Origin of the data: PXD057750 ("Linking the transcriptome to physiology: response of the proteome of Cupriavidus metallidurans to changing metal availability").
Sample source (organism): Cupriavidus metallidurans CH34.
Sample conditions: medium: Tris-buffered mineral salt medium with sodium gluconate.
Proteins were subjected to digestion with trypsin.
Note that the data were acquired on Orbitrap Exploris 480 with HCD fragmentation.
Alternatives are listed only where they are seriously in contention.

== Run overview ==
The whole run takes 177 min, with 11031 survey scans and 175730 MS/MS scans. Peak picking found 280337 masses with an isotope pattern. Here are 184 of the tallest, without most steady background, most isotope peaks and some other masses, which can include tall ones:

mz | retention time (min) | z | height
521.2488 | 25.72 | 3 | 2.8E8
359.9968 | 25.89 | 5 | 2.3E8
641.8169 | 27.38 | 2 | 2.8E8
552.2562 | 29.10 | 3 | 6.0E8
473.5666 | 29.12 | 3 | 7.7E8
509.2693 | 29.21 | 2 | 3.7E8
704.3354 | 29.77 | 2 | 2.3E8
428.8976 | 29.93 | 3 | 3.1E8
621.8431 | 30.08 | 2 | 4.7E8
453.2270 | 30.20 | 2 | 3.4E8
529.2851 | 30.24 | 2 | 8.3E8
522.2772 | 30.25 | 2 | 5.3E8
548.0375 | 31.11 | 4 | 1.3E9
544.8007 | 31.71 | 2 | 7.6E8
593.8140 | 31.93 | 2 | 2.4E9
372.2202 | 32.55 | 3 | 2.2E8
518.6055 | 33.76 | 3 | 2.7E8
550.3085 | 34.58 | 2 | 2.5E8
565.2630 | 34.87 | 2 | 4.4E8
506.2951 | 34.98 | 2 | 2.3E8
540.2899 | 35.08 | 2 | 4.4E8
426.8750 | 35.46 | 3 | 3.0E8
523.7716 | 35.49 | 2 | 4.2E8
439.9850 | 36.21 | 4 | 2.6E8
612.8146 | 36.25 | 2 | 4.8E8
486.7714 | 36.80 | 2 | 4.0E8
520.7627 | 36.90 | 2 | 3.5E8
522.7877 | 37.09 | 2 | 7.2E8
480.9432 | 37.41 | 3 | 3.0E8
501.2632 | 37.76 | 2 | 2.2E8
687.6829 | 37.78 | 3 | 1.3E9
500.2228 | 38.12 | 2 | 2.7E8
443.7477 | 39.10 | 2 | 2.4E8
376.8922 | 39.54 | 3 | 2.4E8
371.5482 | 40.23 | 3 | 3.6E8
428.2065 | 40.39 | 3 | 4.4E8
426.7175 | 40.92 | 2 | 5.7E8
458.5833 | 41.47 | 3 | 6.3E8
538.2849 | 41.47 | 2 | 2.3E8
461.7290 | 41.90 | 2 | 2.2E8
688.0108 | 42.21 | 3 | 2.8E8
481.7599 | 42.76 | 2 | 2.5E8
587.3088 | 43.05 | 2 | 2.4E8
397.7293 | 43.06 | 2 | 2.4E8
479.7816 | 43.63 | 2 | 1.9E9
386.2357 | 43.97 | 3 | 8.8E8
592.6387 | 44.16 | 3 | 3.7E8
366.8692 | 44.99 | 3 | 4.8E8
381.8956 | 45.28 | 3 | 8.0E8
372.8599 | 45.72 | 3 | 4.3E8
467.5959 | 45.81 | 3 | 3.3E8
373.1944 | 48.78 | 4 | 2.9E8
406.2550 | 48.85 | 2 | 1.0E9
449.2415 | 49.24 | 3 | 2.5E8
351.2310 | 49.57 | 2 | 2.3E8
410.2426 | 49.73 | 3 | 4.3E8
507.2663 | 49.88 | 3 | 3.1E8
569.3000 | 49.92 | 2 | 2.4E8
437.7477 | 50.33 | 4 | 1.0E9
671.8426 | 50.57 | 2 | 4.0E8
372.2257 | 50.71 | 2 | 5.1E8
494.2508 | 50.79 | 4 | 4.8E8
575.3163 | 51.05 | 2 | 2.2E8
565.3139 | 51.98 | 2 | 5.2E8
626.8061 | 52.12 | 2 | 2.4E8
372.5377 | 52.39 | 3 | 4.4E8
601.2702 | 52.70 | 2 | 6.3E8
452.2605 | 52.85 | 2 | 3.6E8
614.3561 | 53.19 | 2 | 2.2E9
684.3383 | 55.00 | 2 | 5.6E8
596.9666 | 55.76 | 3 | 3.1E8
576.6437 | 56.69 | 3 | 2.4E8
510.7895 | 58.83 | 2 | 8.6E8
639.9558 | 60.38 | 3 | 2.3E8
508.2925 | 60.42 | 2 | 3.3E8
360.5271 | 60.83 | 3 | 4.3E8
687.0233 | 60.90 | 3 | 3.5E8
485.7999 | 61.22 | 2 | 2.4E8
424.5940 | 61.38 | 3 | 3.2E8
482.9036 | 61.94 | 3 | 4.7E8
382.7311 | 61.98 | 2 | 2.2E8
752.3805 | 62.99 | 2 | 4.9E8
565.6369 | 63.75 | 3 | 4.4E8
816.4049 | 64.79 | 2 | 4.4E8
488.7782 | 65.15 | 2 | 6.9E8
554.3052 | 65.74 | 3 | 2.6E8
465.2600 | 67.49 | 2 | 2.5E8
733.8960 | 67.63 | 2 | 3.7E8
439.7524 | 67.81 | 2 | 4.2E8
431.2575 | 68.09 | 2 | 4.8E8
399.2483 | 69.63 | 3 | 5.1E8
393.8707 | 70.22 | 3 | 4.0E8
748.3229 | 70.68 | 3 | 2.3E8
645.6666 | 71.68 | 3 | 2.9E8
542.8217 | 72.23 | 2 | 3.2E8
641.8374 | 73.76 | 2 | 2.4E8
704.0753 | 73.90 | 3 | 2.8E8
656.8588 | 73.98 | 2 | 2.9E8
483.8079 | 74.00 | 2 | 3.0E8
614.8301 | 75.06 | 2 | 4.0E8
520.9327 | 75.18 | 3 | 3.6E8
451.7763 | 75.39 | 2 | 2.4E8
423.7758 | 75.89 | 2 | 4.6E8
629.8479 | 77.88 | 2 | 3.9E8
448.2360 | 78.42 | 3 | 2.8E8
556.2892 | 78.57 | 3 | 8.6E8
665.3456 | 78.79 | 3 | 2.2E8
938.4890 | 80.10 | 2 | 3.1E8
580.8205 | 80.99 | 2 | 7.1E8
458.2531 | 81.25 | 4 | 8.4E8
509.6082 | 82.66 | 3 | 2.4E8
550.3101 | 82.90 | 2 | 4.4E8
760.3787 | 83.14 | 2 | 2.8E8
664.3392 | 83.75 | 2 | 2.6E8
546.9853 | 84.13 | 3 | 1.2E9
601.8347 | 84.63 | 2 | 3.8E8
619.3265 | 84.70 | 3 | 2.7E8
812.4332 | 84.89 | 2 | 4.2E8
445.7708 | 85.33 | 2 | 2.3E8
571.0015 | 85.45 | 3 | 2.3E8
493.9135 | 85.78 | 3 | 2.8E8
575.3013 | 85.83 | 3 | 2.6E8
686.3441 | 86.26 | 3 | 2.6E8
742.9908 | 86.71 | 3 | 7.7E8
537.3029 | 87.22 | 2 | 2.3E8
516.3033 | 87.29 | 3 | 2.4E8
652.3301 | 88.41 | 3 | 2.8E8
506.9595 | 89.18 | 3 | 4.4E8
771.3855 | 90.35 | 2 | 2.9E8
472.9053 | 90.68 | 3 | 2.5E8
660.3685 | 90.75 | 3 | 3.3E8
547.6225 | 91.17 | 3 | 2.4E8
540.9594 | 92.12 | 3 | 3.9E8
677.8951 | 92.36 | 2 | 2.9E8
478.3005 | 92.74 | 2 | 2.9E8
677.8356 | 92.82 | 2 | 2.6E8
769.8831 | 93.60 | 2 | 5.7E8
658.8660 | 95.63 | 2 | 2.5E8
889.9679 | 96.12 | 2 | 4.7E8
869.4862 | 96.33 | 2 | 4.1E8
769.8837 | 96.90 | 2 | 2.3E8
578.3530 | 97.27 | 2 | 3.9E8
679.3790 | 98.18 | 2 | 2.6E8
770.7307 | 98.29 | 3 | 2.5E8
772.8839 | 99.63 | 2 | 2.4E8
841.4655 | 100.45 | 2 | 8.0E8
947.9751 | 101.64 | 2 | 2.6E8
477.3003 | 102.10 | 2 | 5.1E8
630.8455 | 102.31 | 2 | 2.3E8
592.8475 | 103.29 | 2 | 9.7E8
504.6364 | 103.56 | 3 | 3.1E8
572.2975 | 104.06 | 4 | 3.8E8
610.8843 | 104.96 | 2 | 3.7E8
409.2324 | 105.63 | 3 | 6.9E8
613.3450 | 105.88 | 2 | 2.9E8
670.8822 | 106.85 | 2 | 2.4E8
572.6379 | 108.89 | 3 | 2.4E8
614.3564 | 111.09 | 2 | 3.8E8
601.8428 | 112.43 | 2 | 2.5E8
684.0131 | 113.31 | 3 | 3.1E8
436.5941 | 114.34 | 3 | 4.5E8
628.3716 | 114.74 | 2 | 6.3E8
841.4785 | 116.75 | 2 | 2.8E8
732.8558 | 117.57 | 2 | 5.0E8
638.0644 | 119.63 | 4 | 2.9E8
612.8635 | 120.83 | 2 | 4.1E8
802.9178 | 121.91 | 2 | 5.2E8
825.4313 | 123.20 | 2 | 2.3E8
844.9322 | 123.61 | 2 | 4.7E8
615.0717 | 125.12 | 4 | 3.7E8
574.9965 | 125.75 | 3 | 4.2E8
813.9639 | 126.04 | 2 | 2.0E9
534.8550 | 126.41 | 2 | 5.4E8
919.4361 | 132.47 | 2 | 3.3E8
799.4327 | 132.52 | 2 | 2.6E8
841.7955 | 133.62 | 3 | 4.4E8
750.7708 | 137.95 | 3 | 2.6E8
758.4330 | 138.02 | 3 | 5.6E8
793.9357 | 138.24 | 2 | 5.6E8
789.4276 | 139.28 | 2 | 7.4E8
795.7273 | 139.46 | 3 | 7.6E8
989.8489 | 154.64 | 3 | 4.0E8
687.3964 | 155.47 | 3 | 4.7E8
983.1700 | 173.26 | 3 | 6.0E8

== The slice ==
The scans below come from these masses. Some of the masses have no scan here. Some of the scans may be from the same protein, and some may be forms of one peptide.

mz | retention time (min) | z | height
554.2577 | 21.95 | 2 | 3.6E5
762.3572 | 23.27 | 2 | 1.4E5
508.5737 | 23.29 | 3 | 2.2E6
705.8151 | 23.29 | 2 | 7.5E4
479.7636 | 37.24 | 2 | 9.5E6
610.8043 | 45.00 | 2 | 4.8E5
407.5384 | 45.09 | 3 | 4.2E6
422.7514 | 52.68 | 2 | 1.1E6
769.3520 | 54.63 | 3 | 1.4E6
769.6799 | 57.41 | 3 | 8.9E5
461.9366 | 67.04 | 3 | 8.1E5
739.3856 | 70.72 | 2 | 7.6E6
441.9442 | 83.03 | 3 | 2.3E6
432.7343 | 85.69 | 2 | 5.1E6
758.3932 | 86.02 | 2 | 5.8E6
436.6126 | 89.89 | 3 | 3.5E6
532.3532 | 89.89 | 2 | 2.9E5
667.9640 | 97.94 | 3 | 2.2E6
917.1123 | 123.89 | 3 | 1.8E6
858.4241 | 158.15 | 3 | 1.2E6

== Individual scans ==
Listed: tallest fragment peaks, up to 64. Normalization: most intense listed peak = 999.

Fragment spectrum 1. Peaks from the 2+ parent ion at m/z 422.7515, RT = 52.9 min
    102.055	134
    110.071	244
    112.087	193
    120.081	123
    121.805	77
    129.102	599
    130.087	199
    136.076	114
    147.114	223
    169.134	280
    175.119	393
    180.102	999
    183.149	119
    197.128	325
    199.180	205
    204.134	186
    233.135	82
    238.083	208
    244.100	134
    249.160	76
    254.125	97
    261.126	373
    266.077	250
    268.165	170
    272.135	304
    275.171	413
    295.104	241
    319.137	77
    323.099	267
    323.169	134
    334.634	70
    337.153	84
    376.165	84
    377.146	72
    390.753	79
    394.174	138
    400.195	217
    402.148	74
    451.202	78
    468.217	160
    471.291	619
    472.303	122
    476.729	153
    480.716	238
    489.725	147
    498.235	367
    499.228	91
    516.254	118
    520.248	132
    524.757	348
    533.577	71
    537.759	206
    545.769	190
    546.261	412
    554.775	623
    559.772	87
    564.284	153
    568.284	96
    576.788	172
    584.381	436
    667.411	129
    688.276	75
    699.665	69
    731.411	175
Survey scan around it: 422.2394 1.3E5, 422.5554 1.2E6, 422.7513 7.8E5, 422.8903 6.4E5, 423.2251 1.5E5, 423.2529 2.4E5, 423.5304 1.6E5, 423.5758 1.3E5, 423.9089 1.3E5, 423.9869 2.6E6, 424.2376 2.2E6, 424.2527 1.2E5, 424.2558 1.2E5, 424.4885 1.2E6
Explained peaks:
mz,ion
147.11,y1 +K
204.13,y2 +G
275.17,y3 +A
471.29,y5 +PV
584.38,y6 +L
731.41,y7 +M(+15.99)
261.13,b2 +IM(+15.99)
129.10,y1-H2O
130.09,y1-NH3
667.41,y7-CH4SO
197.13,b2-CH4SO
390.75,prec-CH4SO^2
268.17,int(PVA)
Assignment: IM(+15.99)LPVAGK
Posterior probability: 0.99
Protein: phosphoenolpyruvate mutase (pepM, Q1LMD9)

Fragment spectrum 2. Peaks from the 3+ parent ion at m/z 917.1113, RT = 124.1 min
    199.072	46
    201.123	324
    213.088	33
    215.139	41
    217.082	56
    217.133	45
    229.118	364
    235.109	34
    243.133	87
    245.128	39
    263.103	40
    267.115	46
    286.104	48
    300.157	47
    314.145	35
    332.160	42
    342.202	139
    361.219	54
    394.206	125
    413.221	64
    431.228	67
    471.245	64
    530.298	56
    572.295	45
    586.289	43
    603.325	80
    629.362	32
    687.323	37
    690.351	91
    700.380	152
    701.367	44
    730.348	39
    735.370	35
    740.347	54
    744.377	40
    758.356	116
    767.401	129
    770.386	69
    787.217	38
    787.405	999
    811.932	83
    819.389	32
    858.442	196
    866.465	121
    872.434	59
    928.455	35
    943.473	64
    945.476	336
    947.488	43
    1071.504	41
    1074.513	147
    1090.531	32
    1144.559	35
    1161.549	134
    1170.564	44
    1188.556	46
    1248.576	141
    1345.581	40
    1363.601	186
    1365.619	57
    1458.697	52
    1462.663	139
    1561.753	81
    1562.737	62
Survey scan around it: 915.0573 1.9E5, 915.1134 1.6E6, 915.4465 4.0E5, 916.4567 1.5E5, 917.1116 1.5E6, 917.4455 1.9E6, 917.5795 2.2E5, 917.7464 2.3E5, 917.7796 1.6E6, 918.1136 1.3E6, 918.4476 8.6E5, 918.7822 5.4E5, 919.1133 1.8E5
Explained peaks:
mz,ion
361.22,y3 +SVR
603.33,y5 +NQ
690.35,y6 +S
787.41,y7 +P
394.21,y7^2
858.44,y8 +A
945.48,y9 +S
1074.51,y10 +E
1161.55,y11 +S
1248.58,y12 +S
1363.60,y13 +D
1462.66,y14 +V
1561.75,y15 +V
229.12,b2 +DL
342.20,b3 +L
471.25,b4 +E
572.30,b5 +T
687.32,b6 +D
758.36,b7 +A
586.29,y5-NH3
770.39,y7-NH3
928.46,y9-NH3
1345.58,y13-H2O
740.35,b7-H2O
1071.50,b10-H2O
1170.56,b11-H2O
201.12,a2
199.07,int(TD-H2O)
215.14,int(LE-CO)
217.08,int(TD)
217.13,int(PF-CO)
235.11,int(FS)
243.13,int(LE)
245.13,int(PF)
332.16,int(PFS)
431.23,int(PFSV)
530.30,int(PFSVV)
629.36,int(PFSVVV)
Assignment: DLLETDAPFSVVVDSSESAPSNQSVR
Posterior probability: 0.99
Protein: phosphoenolpyruvate mutase (pepM, Q1LMD9)

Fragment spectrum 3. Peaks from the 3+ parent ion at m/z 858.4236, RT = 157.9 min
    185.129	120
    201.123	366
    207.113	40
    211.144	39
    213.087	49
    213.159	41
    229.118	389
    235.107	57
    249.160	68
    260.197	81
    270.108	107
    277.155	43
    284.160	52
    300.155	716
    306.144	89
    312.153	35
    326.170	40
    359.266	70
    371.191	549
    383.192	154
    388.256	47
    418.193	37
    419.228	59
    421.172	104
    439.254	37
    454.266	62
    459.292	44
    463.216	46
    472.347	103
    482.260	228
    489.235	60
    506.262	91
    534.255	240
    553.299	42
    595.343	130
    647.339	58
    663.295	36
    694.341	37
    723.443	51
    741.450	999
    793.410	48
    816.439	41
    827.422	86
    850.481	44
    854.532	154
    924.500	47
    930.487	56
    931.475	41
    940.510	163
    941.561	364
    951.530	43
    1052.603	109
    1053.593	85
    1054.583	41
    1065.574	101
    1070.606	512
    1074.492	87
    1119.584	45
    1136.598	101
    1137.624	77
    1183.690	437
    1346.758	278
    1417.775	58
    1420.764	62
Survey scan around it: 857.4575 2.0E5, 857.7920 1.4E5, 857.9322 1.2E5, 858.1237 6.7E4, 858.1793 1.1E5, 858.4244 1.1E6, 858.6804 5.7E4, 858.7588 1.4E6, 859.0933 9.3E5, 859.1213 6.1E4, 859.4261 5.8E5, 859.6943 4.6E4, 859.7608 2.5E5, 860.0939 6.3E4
Explained peaks:
mz,ion
816.44,y8
930.49,y9 +N
1074.49,b9
Assignment: QRPDFDSLDMPDLINALVEAGEK
Posterior probability: 0.60
Not ruled out: anything else - 0.40
Protein: phosphoenolpyruvate mutase (pepM, Q1LMD9), if the peptide is right
Apparently also in the isolation window: ALADKVDNLIVGGGIANTFMLAAGLK [z=3] - b2 185.13, y2 260.20, b4 371.19, y4 388.26, y5 459.29, b8 827.42, y8 850.48, b9 940.51, y9 951.53, b10 1053.59, y10 1065.57, y15 1420.76

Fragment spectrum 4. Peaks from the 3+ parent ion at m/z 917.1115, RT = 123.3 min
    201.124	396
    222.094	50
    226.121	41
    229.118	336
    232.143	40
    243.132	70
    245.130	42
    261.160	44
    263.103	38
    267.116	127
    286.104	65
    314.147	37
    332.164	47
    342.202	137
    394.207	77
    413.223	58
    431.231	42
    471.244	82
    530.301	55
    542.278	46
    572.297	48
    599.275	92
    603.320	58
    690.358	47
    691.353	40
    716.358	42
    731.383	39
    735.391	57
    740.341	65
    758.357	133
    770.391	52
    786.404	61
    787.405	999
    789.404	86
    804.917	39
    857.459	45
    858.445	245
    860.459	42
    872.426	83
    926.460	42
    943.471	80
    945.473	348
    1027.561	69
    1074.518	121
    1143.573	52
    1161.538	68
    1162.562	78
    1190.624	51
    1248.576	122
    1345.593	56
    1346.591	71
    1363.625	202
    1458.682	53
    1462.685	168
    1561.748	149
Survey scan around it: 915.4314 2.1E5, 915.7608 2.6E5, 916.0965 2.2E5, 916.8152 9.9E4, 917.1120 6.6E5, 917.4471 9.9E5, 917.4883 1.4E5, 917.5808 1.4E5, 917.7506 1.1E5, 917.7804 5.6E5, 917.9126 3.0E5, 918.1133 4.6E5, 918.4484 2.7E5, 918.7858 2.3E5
The same precursor as scan 2. Shared peaks include scan 2's y8, y9, y10, y11, y12, y13, y14 and y15.
Explained peaks:
mz,ion
603.32,y5
690.36,y6 +S
787.41,y7 +P
394.21,y7^2
858.45,y8 +A
945.47,y9 +S
1074.52,y10 +E
1161.54,y11 +S
1248.58,y12 +S
1363.63,y13 +D
1462.69,y14 +V
1561.75,y15 +V
229.12,b2 +DL
342.20,b3 +L
471.24,b4 +E
572.30,b5 +T
758.36,b7 +DA
770.39,y7-NH3
1345.59,y13-H2O
1346.59,y13-NH3
740.34,b7-H2O
201.12,a2
243.13,int(LE)
245.13,int(PF)
431.23,int(PFSV)
530.30,int(PFSVV)
Assignment: DLLETDAPFSVVVDSSESAPSNQSVR
Posterior probability: 0.99
Protein: phosphoenolpyruvate mutase (pepM, Q1LMD9)

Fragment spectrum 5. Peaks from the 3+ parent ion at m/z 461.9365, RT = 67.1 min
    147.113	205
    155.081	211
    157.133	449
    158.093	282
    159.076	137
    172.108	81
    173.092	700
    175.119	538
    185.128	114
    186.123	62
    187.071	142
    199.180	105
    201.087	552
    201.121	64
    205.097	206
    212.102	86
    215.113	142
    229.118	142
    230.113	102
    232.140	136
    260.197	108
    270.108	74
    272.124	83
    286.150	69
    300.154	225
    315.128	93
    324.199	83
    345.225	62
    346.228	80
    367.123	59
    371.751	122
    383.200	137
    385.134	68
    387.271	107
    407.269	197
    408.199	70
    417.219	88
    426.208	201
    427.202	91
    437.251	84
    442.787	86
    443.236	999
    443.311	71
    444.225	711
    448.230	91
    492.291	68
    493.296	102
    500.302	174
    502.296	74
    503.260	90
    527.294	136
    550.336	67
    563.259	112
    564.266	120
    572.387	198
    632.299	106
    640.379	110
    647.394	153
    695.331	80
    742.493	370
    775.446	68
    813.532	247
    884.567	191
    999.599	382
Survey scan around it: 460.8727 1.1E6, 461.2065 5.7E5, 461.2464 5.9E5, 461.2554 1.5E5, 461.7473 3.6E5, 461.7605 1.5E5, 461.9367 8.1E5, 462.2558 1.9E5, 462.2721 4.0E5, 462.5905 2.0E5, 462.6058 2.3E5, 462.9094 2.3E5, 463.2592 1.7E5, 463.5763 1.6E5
Explained peaks:
mz,ion
175.12,y1 +R
387.27,y3 +LV
572.39,y4 +K(+57.02)
742.49,y6 +GI
371.75,y6^2
813.53,y7 +A
407.27,y7^2
884.57,y8 +A
442.79,y8^2
999.60,y9 +D
500.30,y9^2
201.09,b2 +AE
272.12,b3 +A
158.09,y1-NH3
173.09,a2
300.15,int(AID)
315.13,int(DAAG)
Assignment: AEAIDAAGIK(+57.02)LVR
Posterior probability: 0.75
Not ruled out: anything else - 0.25
Protein: phosphoenolpyruvate mutase (pepM, Q1LMD9), if the peptide is right

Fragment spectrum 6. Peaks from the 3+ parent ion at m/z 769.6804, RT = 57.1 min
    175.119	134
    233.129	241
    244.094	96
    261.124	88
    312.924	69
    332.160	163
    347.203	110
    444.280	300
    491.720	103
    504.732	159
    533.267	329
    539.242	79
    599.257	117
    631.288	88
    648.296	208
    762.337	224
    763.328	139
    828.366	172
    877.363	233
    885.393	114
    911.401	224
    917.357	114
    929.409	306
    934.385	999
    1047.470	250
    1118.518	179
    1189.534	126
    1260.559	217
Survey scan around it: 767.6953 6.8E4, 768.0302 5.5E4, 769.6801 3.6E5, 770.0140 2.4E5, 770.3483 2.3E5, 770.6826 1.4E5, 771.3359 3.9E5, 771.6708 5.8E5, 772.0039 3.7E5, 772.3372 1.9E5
Explained peaks:
mz,ion
175.12,y1 +R
347.20,y3 +TA
533.27,y5 +GE
648.30,y6 +D
762.34,y7 +N
877.36,y8 +N(+0.98)
934.39,y9 +G
1047.47,y10 +L
1118.52,y11 +A
244.09,b3 +AGD
599.26,b6 +FAH
828.37,b8 +TQ
929.41,b9 +T
1189.53,b11 +PY
1260.56,b12 +A
917.36,y9-NH3
911.40,b9-H2O
504.73,b10-H2O^2
233.13,int(PY-CO)
261.12,int(PY)
332.16,int(PYA)
Assignment: AGDFAHTQTPYALGN(+0.98)NDGETAR
Posterior probability: 0.60
Not ruled out: AGDFAHTQTPYALGNN(+0.98)DGETAR - 0.35
Protein: phosphoenolpyruvate mutase (pepM, Q1LMD9)

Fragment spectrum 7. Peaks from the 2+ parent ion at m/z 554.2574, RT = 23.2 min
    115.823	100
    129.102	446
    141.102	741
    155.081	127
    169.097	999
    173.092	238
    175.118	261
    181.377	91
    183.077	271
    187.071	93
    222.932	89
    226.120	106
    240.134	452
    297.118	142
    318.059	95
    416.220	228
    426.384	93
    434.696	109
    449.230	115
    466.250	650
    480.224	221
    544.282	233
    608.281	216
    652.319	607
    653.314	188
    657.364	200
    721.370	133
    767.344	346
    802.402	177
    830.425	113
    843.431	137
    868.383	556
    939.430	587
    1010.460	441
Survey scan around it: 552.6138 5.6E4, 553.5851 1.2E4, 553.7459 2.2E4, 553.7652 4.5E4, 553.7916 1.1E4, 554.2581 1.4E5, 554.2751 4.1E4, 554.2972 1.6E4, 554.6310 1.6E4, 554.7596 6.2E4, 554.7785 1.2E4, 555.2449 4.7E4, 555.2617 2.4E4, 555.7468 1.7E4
Explained peaks:
mz,ion
175.12,y1 +R
466.25,y4 +PHG
652.32,y6 +GE
767.34,y7 +D
868.38,y8 +T
434.70,y8^2
939.43,y9 +A
1010.46,y10 +A
169.10,b2 +PA
240.13,b3 +A
449.23,y4-NH3
141.10,a2
155.08,int(AT-H2O)
173.09,int(AT)
187.07,int(GE)
Assignment: PAATDGEPHGR
Posterior probability: 0.90
Protein: phosphoenolpyruvate mutase (pepM, Q1LMD9)

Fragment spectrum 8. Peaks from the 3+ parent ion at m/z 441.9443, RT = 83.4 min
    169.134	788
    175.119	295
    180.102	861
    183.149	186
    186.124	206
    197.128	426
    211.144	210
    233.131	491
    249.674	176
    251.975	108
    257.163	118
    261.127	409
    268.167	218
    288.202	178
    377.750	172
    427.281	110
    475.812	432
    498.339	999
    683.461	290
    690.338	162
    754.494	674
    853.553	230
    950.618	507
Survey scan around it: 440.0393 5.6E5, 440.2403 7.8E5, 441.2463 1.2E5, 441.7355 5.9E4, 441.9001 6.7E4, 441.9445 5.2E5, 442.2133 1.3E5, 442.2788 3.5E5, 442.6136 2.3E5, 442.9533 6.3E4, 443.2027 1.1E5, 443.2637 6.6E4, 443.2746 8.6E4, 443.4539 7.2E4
Compared with scan 1, the neutral mass is about 479.32 Da heavier. Shared peaks include that scan's b2. Moved by the same mass: scan 1's y2 to 683.46 (y6 here), y3 to 754.49 (y7 here), y5 to 950.62 (y9 here).
Explained peaks:
mz,ion
175.12,y1 +R
288.20,y2 +L
498.34,y4 +PL
249.67,y4^2
683.46,y6 +GK
754.49,y7 +A
377.75,y7^2
853.55,y8 +V
427.28,y8^2
950.62,y9 +P
475.81,y9^2
261.13,b2 +IM(+15.99)
197.13,b2-CH4SO
233.13,a2
183.15,int(LP-CO)
186.12,int(GK)
211.14,int(LP)
257.16,int(AGK)
268.17,int(PVA)
Assignment: IM(+15.99)LPVAGKPLLR
Posterior probability: 0.99
Protein: phosphoenolpyruvate mutase (pepM, Q1LMD9)

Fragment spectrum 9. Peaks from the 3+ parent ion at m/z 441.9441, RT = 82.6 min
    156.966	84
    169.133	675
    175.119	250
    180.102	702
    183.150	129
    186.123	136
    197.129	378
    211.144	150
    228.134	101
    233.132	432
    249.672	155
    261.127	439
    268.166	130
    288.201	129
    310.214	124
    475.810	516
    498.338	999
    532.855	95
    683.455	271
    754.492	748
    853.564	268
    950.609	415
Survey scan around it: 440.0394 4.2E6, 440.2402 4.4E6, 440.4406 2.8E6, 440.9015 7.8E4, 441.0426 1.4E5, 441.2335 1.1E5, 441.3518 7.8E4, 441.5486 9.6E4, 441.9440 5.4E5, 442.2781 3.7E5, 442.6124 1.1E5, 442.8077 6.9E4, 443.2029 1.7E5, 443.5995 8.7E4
The same precursor as scan 8. The peaks in common include that scan's y2, y4, y4^2, y6, y7, y8, y9 and y9^2.
Explained peaks:
mz,ion
175.12,y1 +R
288.20,y2 +L
498.34,y4 +PL
249.67,y4^2
683.46,y6 +GK
754.49,y7 +A
853.56,y8 +V
950.61,y9 +P
475.81,y9^2
261.13,b2 +IM(+15.99)
197.13,b2-CH4SO
310.21,b3-CH4SO
233.13,a2
183.15,int(LP-CO)
186.12,int(GK)
211.14,int(LP)
228.13,int(VAG)
268.17,int(PVA)
Assignment: IM(+15.99)LPVAGKPLLR
Posterior probability: 0.99
Protein: phosphoenolpyruvate mutase (pepM, Q1LMD9)

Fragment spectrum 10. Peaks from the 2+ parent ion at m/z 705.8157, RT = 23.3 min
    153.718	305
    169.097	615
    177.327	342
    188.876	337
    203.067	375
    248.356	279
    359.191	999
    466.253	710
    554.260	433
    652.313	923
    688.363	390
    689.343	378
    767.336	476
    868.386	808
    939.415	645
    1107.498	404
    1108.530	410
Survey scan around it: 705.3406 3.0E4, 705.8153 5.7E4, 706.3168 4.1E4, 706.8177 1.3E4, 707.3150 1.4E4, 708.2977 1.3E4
Relative to scan 7, the neutral mass is about 303.12 Da heavier. Shared peaks include scan 7's y4, y6, y7, y8 and y9.
Explained peaks:
mz,ion
466.25,y4
652.31,y6 +GE
767.34,y7 +D
868.39,y8 +T
939.42,y9 +A
1107.50,y11 +PA
554.26,y11^2
203.07,b2 +SD
169.10,int(PA)
Assignment: SDTPAATDGEPHGR
Posterior probability: 0.99
Protein: phosphoenolpyruvate mutase (pepM, Q1LMD9)

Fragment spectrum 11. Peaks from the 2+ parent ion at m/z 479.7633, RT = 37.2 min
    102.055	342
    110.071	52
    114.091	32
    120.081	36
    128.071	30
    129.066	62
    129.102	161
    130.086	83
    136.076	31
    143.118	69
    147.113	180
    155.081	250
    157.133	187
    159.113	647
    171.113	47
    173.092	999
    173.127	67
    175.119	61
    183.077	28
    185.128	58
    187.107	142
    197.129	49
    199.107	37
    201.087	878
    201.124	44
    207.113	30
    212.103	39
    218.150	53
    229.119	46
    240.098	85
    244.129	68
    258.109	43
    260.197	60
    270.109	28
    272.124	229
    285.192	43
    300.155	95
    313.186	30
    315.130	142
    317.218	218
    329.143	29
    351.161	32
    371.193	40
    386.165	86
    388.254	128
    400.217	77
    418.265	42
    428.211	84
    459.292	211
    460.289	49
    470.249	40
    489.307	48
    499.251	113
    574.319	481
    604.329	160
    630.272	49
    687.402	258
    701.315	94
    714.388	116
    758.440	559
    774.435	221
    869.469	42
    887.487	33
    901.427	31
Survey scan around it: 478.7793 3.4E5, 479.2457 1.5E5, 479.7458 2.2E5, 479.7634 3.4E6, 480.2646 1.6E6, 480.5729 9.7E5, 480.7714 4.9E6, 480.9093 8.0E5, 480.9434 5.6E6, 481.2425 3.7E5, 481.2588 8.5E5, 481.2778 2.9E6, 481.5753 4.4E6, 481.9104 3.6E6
Explained peaks:
mz,ion
147.11,y1 +K
260.20,y2 +I
317.22,y3 +G
388.25,y4 +A
459.29,y5 +A
574.32,y6 +D
687.40,y7 +I
758.44,y8 +A
887.49,y9 +E
201.09,b2 +AE
272.12,b3 +A
129.10,y1-H2O
130.09,y1-NH3
869.47,y9-H2O
183.08,b2-H2O
173.09,a2
244.13,a3
129.07,int(AG)
143.12,int(GI-CO)
157.13,int(AI-CO)
171.11,int(GI)
185.13,int(AI)
201.12,int(ID-CO)
229.12,int(ID)
258.11,int(DAA)
300.16,int(AID)
313.19,int(AAGI)
315.13,int(DAAG)
371.19,int(AIDA)
102.06,E immonium
Assignment: AEAIDAAGIK
Posterior probability: 0.99
Protein: phosphoenolpyruvate mutase (pepM, Q1LMD9)

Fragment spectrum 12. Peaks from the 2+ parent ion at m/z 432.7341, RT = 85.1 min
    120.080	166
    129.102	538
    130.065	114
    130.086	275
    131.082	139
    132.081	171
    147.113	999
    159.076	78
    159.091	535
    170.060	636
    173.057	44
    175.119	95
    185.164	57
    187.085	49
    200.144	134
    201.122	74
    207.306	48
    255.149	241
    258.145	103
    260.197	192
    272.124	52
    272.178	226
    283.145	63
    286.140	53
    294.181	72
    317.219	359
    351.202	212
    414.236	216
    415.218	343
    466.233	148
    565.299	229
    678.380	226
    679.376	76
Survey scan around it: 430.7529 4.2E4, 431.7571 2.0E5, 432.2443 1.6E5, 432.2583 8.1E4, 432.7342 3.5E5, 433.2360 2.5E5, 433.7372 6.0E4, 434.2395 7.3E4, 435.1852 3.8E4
Explained peaks:
mz,ion
147.11,y1 +K
294.18,y2 +F
351.20,y3 +G
466.23,y4 +D
565.30,y5 +V
678.38,y6 +L
129.10,y1-H2O
130.09,y1-NH3
272.18,a2
173.06,int(DG)
272.12,int(VDG)
120.08,F immonium
159.09,W immonium
Assignment: WLVDGFK
Posterior probability: 0.99
Protein: phosphoenolpyruvate mutase (pepM, Q1LMD9)

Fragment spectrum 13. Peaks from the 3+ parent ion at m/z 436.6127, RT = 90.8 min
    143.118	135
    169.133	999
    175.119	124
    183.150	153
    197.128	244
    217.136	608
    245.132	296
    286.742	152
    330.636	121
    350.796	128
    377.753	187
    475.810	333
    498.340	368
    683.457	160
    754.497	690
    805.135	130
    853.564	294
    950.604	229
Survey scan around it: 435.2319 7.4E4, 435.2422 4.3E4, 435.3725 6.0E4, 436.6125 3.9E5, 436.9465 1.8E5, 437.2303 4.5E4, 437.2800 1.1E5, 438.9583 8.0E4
Against scan 9, the neutral mass is about 15.99 Da lighter. Recurring here: scan 9's y1, y4, y6, y7, y8 and y9^2. Shifted by that mass: that scan's b2 to 245.13.
Explained peaks:
mz,ion
175.12,y1 +R
498.34,y4 +PLL
683.46,y6 +GK
754.50,y7 +A
377.75,y7^2
853.56,y8 +V
475.81,y9^2 +P
245.13,b2 +IM
217.14,a2
169.13,int(PV-CO)
197.13,int(PV)
Assignment: IMLPVAGKPLLR
Posterior probability: 0.99
Protein: phosphoenolpyruvate mutase (pepM, Q1LMD9)

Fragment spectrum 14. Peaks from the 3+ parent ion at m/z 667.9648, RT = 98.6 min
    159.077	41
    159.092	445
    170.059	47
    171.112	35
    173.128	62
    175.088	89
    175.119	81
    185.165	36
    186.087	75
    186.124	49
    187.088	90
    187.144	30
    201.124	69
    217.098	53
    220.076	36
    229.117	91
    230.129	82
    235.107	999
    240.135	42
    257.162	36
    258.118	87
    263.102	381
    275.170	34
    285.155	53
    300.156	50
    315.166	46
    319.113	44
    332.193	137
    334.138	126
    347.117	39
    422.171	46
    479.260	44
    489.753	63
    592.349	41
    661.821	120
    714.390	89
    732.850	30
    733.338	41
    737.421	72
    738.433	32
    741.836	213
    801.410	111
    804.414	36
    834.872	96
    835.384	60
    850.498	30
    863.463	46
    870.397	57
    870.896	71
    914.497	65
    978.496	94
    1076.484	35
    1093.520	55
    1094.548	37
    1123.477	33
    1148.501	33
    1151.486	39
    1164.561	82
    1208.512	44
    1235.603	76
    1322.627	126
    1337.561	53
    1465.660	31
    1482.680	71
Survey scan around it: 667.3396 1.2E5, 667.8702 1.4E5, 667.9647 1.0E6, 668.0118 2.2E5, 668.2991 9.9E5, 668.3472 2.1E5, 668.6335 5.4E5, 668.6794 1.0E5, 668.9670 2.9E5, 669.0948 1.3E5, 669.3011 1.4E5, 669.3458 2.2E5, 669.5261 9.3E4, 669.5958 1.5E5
Explained peaks:
mz,ion
275.17,y2 +QK
332.19,y3 +G
479.26,y4 +F
240.14,y4^2
592.35,y5 +L
863.46,y7 +RD
978.50,y8 +D
489.75,y8^2
1093.52,y9 +D
1164.56,y10 +A
1235.60,y11 +A
1322.63,y12 +S
661.82,y12^2
1482.68,y13 +C(+57.02)
741.84,y13^2
834.87,y14^2 +W
870.40,y15^2 +A
263.10,b2 +DF
334.14,b3 +A
257.16,y2-H2O
315.17,y3-NH3
1076.48,y9-NH3
1465.66,y13-NH3
235.11,a2
159.08,int(SA)
186.09,int(GQ)
201.12,int(DL-CO)
229.12,int(DL)
347.12,int(WC(+57.02))
159.09,W immonium
870.90,y15^2 iso1
Assignment: DFAWC(+57.02)SAADDRDLFGQK
Posterior probability: 0.99
Protein: phosphoenolpyruvate mutase (pepM, Q1LMD9)

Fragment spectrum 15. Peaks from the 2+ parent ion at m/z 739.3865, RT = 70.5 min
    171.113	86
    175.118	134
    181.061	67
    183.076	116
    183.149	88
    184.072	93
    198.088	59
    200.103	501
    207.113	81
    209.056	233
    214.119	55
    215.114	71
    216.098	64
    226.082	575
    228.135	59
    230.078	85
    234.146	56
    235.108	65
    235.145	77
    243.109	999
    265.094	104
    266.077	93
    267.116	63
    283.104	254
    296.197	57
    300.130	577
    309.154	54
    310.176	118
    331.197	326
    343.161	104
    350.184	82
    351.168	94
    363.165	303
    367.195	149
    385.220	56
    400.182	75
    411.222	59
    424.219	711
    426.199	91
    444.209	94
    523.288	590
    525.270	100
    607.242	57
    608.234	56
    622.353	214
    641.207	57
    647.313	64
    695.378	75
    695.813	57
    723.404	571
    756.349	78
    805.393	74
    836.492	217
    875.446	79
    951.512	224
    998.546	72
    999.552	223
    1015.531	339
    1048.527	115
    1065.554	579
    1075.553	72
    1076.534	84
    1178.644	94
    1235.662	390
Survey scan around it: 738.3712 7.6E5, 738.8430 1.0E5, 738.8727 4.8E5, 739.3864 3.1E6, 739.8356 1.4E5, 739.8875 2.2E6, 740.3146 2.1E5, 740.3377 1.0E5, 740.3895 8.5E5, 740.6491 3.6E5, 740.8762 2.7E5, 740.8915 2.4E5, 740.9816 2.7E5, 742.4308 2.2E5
Explained peaks:
mz,ion
310.18,y2 +YK
367.20,y3 +G
424.22,y4 +G
523.29,y5 +V
622.35,y6 +V
723.40,y7 +T
836.49,y8 +I
951.51,y9 +D
1065.55,y10 +N
1178.64,y11 +I
1235.66,y12 +G
243.11,b2 +NQ
300.13,b3 +G
1048.53,y10-NH3
226.08,b2-NH3
283.10,b3-NH3
215.11,a2
171.11,int(GI)
214.12,int(VGG)
228.14,int(IN)
230.08,int(ND)
343.16,int(IND)
400.18,int(GIND)
444.21,int(NDIT)
Assignment: NQGINDITVVGGYK
Posterior probability: 0.99
Protein: phosphoenolpyruvate mutase (pepM, Q1LMD9)

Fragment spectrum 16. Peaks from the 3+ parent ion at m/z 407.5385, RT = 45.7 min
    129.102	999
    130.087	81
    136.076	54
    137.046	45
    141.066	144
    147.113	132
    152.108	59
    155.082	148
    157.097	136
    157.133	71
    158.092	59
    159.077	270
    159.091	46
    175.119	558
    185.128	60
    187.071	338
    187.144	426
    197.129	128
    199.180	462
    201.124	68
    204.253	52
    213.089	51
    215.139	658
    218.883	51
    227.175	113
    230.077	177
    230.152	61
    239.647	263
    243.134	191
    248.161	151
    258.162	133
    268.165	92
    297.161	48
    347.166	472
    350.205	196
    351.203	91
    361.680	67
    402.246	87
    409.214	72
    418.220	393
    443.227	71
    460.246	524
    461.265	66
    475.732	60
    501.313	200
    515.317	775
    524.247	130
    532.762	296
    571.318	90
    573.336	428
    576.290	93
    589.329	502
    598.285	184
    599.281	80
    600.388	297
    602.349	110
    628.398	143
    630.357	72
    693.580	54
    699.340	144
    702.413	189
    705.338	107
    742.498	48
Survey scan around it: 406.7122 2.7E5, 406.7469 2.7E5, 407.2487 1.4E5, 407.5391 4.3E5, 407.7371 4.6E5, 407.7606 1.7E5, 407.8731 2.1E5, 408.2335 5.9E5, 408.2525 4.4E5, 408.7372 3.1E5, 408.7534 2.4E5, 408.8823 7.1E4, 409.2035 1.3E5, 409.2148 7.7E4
Explained peaks:
mz,ion
175.12,y1 +R
239.65,y3^2 +FR
297.16,y4^2 +D
361.68,y5^2 +E
418.22,y6^2 +L
475.73,y7^2 +D
532.76,y8^2 +N
157.10,b2 +GV
158.09,y1-NH3
461.27,y3-NH3
576.29,y4-NH3
705.34,y5-NH3
409.21,y6-H2O^2
524.25,y8-NH3^2
129.10,a2
Assignment: GVNDLEDFRR
Posterior probability: 0.99
Protein: phosphoenolpyruvate mutase (pepM, Q1LMD9)

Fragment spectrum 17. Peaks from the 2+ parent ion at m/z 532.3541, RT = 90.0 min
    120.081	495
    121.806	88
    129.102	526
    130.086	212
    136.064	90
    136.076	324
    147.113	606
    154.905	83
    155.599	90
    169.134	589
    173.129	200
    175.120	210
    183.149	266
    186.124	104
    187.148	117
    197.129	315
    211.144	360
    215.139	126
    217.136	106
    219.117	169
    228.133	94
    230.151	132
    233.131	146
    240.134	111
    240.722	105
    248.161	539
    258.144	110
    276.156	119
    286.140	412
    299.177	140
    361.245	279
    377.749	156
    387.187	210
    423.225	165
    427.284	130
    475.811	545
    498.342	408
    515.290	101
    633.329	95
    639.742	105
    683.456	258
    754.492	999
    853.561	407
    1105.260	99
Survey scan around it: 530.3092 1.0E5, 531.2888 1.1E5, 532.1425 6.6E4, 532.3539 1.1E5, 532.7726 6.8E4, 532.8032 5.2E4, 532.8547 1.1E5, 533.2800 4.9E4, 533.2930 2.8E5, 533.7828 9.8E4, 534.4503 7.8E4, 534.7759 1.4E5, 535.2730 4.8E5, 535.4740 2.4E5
Against scan 13, the neutral mass is about 244.12 Da lighter. The two peak together, so the shorter may have broken off the longer in the ion source. Shared peaks include that scan's y1, y4, y6, y7, y7^2, y8 and y9^2.
Explained peaks:
mz,ion
175.12,y1 +R
498.34,y4 +PLL
683.46,y6 +GK
754.49,y7 +A
377.75,y7^2
853.56,y8 +V
427.28,y8^2
475.81,y9^2 +P
211.14,b2 +LP
183.15,a2
228.13,int(VAG)
Assignment: LPVAGKPLLR
Posterior probability: 0.99
Protein: phosphoenolpyruvate mutase (pepM, Q1LMD9)

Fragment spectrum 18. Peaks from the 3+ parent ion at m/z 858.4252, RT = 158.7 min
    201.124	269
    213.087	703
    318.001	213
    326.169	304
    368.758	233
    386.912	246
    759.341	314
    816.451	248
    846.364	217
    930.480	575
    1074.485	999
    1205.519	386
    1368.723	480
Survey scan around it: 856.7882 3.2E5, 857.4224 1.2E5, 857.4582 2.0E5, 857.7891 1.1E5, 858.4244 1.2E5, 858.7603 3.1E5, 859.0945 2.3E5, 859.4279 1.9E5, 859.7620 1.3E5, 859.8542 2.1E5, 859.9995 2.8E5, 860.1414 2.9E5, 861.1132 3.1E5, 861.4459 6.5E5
Explained peaks:
mz,ion
816.45,y8
930.48,y9 +N
1368.72,y13
759.34,b6
846.36,b7 +S
1074.49,b9 +LD
1205.52,b10 +M
201.12,int(SL)
213.09,int(PD)
326.17,int(PDL)
Assignment: QRPDFDSLDMPDLINALVEAGEK
Posterior probability: 0.90
Protein: phosphoenolpyruvate mutase (pepM, Q1LMD9)

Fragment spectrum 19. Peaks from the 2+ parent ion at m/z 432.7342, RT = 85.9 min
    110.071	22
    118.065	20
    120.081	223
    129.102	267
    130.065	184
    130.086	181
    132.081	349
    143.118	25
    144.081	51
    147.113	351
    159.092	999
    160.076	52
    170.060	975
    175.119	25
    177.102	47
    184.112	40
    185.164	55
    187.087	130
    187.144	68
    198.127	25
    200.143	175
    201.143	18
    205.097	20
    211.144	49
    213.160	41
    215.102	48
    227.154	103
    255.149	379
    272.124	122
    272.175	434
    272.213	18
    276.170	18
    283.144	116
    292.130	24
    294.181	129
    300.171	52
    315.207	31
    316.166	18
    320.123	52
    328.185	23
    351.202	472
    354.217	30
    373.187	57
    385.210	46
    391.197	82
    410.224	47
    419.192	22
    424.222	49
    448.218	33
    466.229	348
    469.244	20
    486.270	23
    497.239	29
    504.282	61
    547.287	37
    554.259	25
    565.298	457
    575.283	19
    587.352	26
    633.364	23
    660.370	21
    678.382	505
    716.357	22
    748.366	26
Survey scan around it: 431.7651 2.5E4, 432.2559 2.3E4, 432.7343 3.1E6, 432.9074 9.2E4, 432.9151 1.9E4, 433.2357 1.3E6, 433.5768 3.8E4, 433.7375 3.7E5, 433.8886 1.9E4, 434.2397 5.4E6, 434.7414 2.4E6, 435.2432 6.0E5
Same precursor as scan 12. Shared peaks include scan 12's y1, y2, y3, y4, y5 and y6.
Explained peaks:
mz,ion
147.11,y1 +K
294.18,y2 +F
351.20,y3 +G
466.23,y4 +D
565.30,y5 +V
678.38,y6 +L
300.17,b2 +WL
129.10,y1-H2O
130.09,y1-NH3
276.17,y2-H2O
448.22,y4-H2O
547.29,y5-H2O
660.37,y6-H2O
272.18,a2
424.22,prec-NH3^2
177.10,int(GF-CO)
185.16,int(LV-CO)
205.10,int(GF)
213.16,int(LV)
215.10,int(VD)
272.12,int(VDG)
320.12,int(DGF)
328.19,int(LVD)
385.21,int(LVDG)
419.19,int(VDGF)
120.08,F immonium
159.09,W immonium
Assignment: WLVDGFK
Posterior probability: 0.99
Protein: phosphoenolpyruvate mutase (pepM, Q1LMD9)

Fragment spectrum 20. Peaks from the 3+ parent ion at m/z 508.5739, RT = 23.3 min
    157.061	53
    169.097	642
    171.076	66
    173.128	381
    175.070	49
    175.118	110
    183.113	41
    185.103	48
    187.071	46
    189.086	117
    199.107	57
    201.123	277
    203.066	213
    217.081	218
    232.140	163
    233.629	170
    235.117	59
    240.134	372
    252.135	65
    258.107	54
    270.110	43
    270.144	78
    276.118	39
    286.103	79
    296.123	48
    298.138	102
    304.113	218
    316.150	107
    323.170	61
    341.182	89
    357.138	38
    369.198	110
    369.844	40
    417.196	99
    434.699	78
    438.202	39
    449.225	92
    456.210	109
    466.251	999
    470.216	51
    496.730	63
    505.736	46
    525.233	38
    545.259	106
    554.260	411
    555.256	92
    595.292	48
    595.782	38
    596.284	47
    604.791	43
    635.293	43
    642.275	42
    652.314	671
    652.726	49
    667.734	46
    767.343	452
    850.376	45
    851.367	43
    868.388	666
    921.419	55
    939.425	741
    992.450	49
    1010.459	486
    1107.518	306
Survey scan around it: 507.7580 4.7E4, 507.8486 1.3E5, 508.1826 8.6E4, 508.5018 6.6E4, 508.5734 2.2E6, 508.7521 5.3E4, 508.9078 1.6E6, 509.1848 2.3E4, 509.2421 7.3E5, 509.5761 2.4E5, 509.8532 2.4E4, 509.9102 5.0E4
Relative to scan 10, the neutral mass is about 113.08 Da heavier. The two peak together, so the shorter may have broken off the longer in the ion source. Shared peaks include scan 10's y4, y6, y7, y8, y9, y11 and y11^2. Shifted by that mass: that scan's b2 to 316.15 (b3 here).
Explained peaks:
mz,ion
175.12,y1 +R
232.14,y2 +G
369.20,y3 +H
185.10,y3^2
466.25,y4 +P
233.63,y4^2
595.29,y5 +E
652.31,y6 +G
767.34,y7 +D
868.39,y8 +T
434.70,y8^2
939.43,y9 +A
470.22,y9^2
1010.46,y10 +A
505.74,y10^2
1107.52,y11 +P
554.26,y11^2
201.12,b2 +IS
316.15,b3 +D
417.20,b4 +T
449.23,y4-NH3
635.29,y6-NH3
850.38,y8-H2O
851.37,y8-NH3
921.42,y9-H2O
992.45,y10-H2O
496.73,y10-H2O^2
545.26,y11-H2O^2
595.78,y12-H2O^2
183.11,b2-H2O
298.14,b3-H2O
173.13,a2
169.10,int(PA)
175.07,int(SD-CO)
187.07,int(GE)
189.09,int(DT-CO)
199.11,int(TP)
203.07,int(SD)
217.08,int(DT)
235.12,int(PH)
240.13,int(PAA)
252.14,int(TPA-H2O)
270.14,int(TPA)
286.10,int(SDT-H2O)
304.11,int(SDT)
341.18,int(TPAA)
456.21,int(PAATD)
596.28,y12-H2O^2 iso1
Assignment: ISDTPAATDGEPHGR
Posterior probability: 0.99
Protein: phosphoenolpyruvate mutase (pepM, Q1LMD9)

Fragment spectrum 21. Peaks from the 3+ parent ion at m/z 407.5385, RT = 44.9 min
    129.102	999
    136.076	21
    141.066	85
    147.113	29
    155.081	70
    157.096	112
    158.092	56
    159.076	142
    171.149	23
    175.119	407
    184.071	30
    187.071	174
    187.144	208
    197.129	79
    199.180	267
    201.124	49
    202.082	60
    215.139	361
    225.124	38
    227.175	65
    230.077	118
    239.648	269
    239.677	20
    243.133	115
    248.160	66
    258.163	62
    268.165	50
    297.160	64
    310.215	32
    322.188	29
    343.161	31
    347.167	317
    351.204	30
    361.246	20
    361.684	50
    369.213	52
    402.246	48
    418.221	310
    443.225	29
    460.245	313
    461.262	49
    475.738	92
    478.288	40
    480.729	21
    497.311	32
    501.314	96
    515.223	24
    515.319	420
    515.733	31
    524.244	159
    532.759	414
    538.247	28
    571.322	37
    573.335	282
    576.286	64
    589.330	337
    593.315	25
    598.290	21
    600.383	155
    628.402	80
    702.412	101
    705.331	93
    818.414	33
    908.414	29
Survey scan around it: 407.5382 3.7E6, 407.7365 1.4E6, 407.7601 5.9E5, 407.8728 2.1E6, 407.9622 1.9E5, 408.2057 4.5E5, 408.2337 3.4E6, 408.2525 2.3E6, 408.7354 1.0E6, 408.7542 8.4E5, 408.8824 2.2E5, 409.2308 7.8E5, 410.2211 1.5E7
Same precursor as scan 16. Recurring here: scan 16's b2, y1, y3^2, y4^2, y5^2, y6^2, y7^2 and y8^2.
Explained peaks:
mz,ion
175.12,y1 +R
478.29,y3 +FR
239.65,y3^2
593.32,y4 +D
297.16,y4^2
361.68,y5^2 +E
418.22,y6^2 +L
475.74,y7^2 +D
532.76,y8^2 +N
157.10,b2 +GV
158.09,y1-NH3
461.26,y3-NH3
576.29,y4-NH3
705.33,y5-NH3
818.41,y6-NH3
524.24,y8-NH3^2
129.10,a2
202.08,int(ND-CO)
215.14,int(LE-CO)
225.12,int(LE-H2O)
230.08,int(ND)
243.13,int(LE)
343.16,int(NDL)
Assignment: GVNDLEDFRR
Posterior probability: 0.99
Protein: phosphoenolpyruvate mutase (pepM, Q1LMD9)

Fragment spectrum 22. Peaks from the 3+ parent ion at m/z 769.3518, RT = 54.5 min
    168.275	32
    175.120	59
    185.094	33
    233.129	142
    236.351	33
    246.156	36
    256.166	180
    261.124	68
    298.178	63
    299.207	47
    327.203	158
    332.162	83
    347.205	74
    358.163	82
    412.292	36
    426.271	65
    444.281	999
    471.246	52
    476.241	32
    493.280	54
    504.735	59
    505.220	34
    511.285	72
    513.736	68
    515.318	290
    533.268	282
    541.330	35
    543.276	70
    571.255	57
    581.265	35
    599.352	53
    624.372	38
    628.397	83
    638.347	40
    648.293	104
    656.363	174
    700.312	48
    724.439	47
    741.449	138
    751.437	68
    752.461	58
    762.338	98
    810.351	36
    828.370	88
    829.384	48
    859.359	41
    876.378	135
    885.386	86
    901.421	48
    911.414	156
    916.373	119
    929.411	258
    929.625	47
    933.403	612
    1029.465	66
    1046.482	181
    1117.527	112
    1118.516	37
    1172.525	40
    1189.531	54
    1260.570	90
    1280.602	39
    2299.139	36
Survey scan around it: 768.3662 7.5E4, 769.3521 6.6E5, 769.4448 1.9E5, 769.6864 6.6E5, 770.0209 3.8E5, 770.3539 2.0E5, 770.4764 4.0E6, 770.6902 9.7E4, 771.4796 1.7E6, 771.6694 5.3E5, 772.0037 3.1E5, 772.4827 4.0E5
Explained peaks:
mz,ion
175.12,y1 +R
246.16,y2 +A
347.21,y3 +T
476.24,y4 +E
533.27,y5 +G
648.29,y6 +D
762.34,y7 +N
876.38,y8 +N
933.40,y9 +G
1046.48,y10 +L
1117.53,y11 +A
1280.60,y12 +Y
700.31,b7
828.37,b8 +Q
929.41,b9 +T
513.74,b10^2 +P
1189.53,b11 +Y
1260.57,b12 +A
859.36,y8-NH3
916.37,y9-NH3
1029.47,y10-NH3
810.35,b8-H2O
911.41,b9-H2O
504.74,b10-H2O^2
505.22,b10-NH3^2
901.42,a9
233.13,int(PY-CO)
261.12,int(PY)
332.16,int(PYA)
Assignment: AGDFAHTQTPYALGNNDGETAR
Posterior probability: 0.99
Protein: phosphoenolpyruvate mutase (pepM, Q1LMD9)

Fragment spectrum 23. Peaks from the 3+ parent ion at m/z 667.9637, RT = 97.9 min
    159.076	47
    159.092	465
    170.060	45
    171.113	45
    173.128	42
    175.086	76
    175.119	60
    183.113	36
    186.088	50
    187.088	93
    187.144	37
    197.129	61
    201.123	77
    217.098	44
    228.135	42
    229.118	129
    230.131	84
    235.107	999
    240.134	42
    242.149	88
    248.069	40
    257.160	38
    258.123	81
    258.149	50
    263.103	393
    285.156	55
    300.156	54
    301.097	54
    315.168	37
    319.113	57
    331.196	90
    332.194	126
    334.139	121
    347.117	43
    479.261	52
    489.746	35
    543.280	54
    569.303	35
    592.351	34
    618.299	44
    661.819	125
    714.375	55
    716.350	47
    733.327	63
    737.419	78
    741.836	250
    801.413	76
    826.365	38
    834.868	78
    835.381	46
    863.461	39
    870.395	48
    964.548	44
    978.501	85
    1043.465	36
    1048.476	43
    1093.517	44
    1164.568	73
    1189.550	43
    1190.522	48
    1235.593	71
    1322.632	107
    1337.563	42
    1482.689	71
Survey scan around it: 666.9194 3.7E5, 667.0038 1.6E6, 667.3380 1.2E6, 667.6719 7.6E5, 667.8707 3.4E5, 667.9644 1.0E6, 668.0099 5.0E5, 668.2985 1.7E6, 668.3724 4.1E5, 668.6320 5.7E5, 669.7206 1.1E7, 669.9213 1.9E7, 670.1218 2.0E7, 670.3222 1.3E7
Same precursor as scan 14. Recurring here: that scan's y10, y11, y12, y12^2, y13, y13^2, y14^2 and y15^2.
Explained peaks:
mz,ion
332.19,y3 +GQK
479.26,y4 +F
240.13,y4^2
592.35,y5 +L
863.46,y7 +RD
978.50,y8 +D
489.75,y8^2
1093.52,y9 +D
1164.57,y10 +A
1235.59,y11 +A
618.30,y11^2
1322.63,y12 +S
661.82,y12^2
1482.69,y13 +C(+57.02)
741.84,y13^2
834.87,y14^2 +W
870.40,y15^2 +A
263.10,b2 +DF
334.14,b3 +A
257.16,y2-H2O
258.15,y2-NH3
315.17,y3-NH3
733.33,y13-NH3^2
826.37,y14-NH3^2
235.11,a2
159.08,int(SA)
186.09,int(GQ)
201.12,int(DL-CO)
229.12,int(DL)
230.13,int(AW-CO)
248.07,int(C(+57.02)S)
258.12,int(AW)
347.12,int(WC(+57.02))
159.09,W immonium
Assignment: DFAWC(+57.02)SAADDRDLFGQK
Posterior probability: 0.99
Protein: phosphoenolpyruvate mutase (pepM, Q1LMD9)

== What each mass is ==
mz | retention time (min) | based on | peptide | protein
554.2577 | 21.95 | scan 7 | PAATDGEPHGR | pepM
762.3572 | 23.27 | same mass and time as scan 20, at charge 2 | ISDTPAATDGEPHGR | pepM
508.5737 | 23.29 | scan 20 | ISDTPAATDGEPHGR | pepM
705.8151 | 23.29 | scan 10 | SDTPAATDGEPHGR | pepM
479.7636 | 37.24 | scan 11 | AEAIDAAGIK | pepM
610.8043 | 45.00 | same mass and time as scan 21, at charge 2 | GVNDLEDFRR | pepM
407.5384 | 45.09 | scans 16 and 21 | GVNDLEDFRR | pepM
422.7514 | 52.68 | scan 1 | IM(+15.99)LPVAGK | pepM
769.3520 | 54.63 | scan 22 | AGDFAHTQTPYALGNNDGETAR | pepM
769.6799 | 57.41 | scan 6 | AGDFAHTQTPYALGN(+0.98)NDGETAR (site uncertain) | pepM
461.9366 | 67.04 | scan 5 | AEAIDAAGIK(+57.02)LVR (uncertain) | pepM, if the peptide is right
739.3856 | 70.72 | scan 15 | NQGINDITVVGGYK | pepM
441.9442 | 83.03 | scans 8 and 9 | IM(+15.99)LPVAGKPLLR | pepM
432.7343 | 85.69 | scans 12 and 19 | WLVDGFK | pepM
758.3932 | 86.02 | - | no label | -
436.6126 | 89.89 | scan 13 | IMLPVAGKPLLR | pepM
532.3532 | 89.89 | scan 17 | LPVAGKPLLR | pepM
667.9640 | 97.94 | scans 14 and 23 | DFAWC(+57.02)SAADDRDLFGQK | pepM
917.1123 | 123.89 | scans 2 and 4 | DLLETDAPFSVVVDSSESAPSNQSVR | pepM
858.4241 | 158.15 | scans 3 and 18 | QRPDFDSLDMPDLINALVEAGEK | pepM

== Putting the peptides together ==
- Scans 1, 2, 4, 6, 7, 8, 9, 10, 11, 12, 13, 14, 15, 16, 17, 18, 19, 20, 21, 22 and 23: 14 peptides of phosphoenolpyruvate mutase (pepM, Q1LMD9). These scans cover residues 328-370, 413-455, 461-475, 499-521 and 533-564 of its 564 residues. Scans 3 and 5 may belong here too.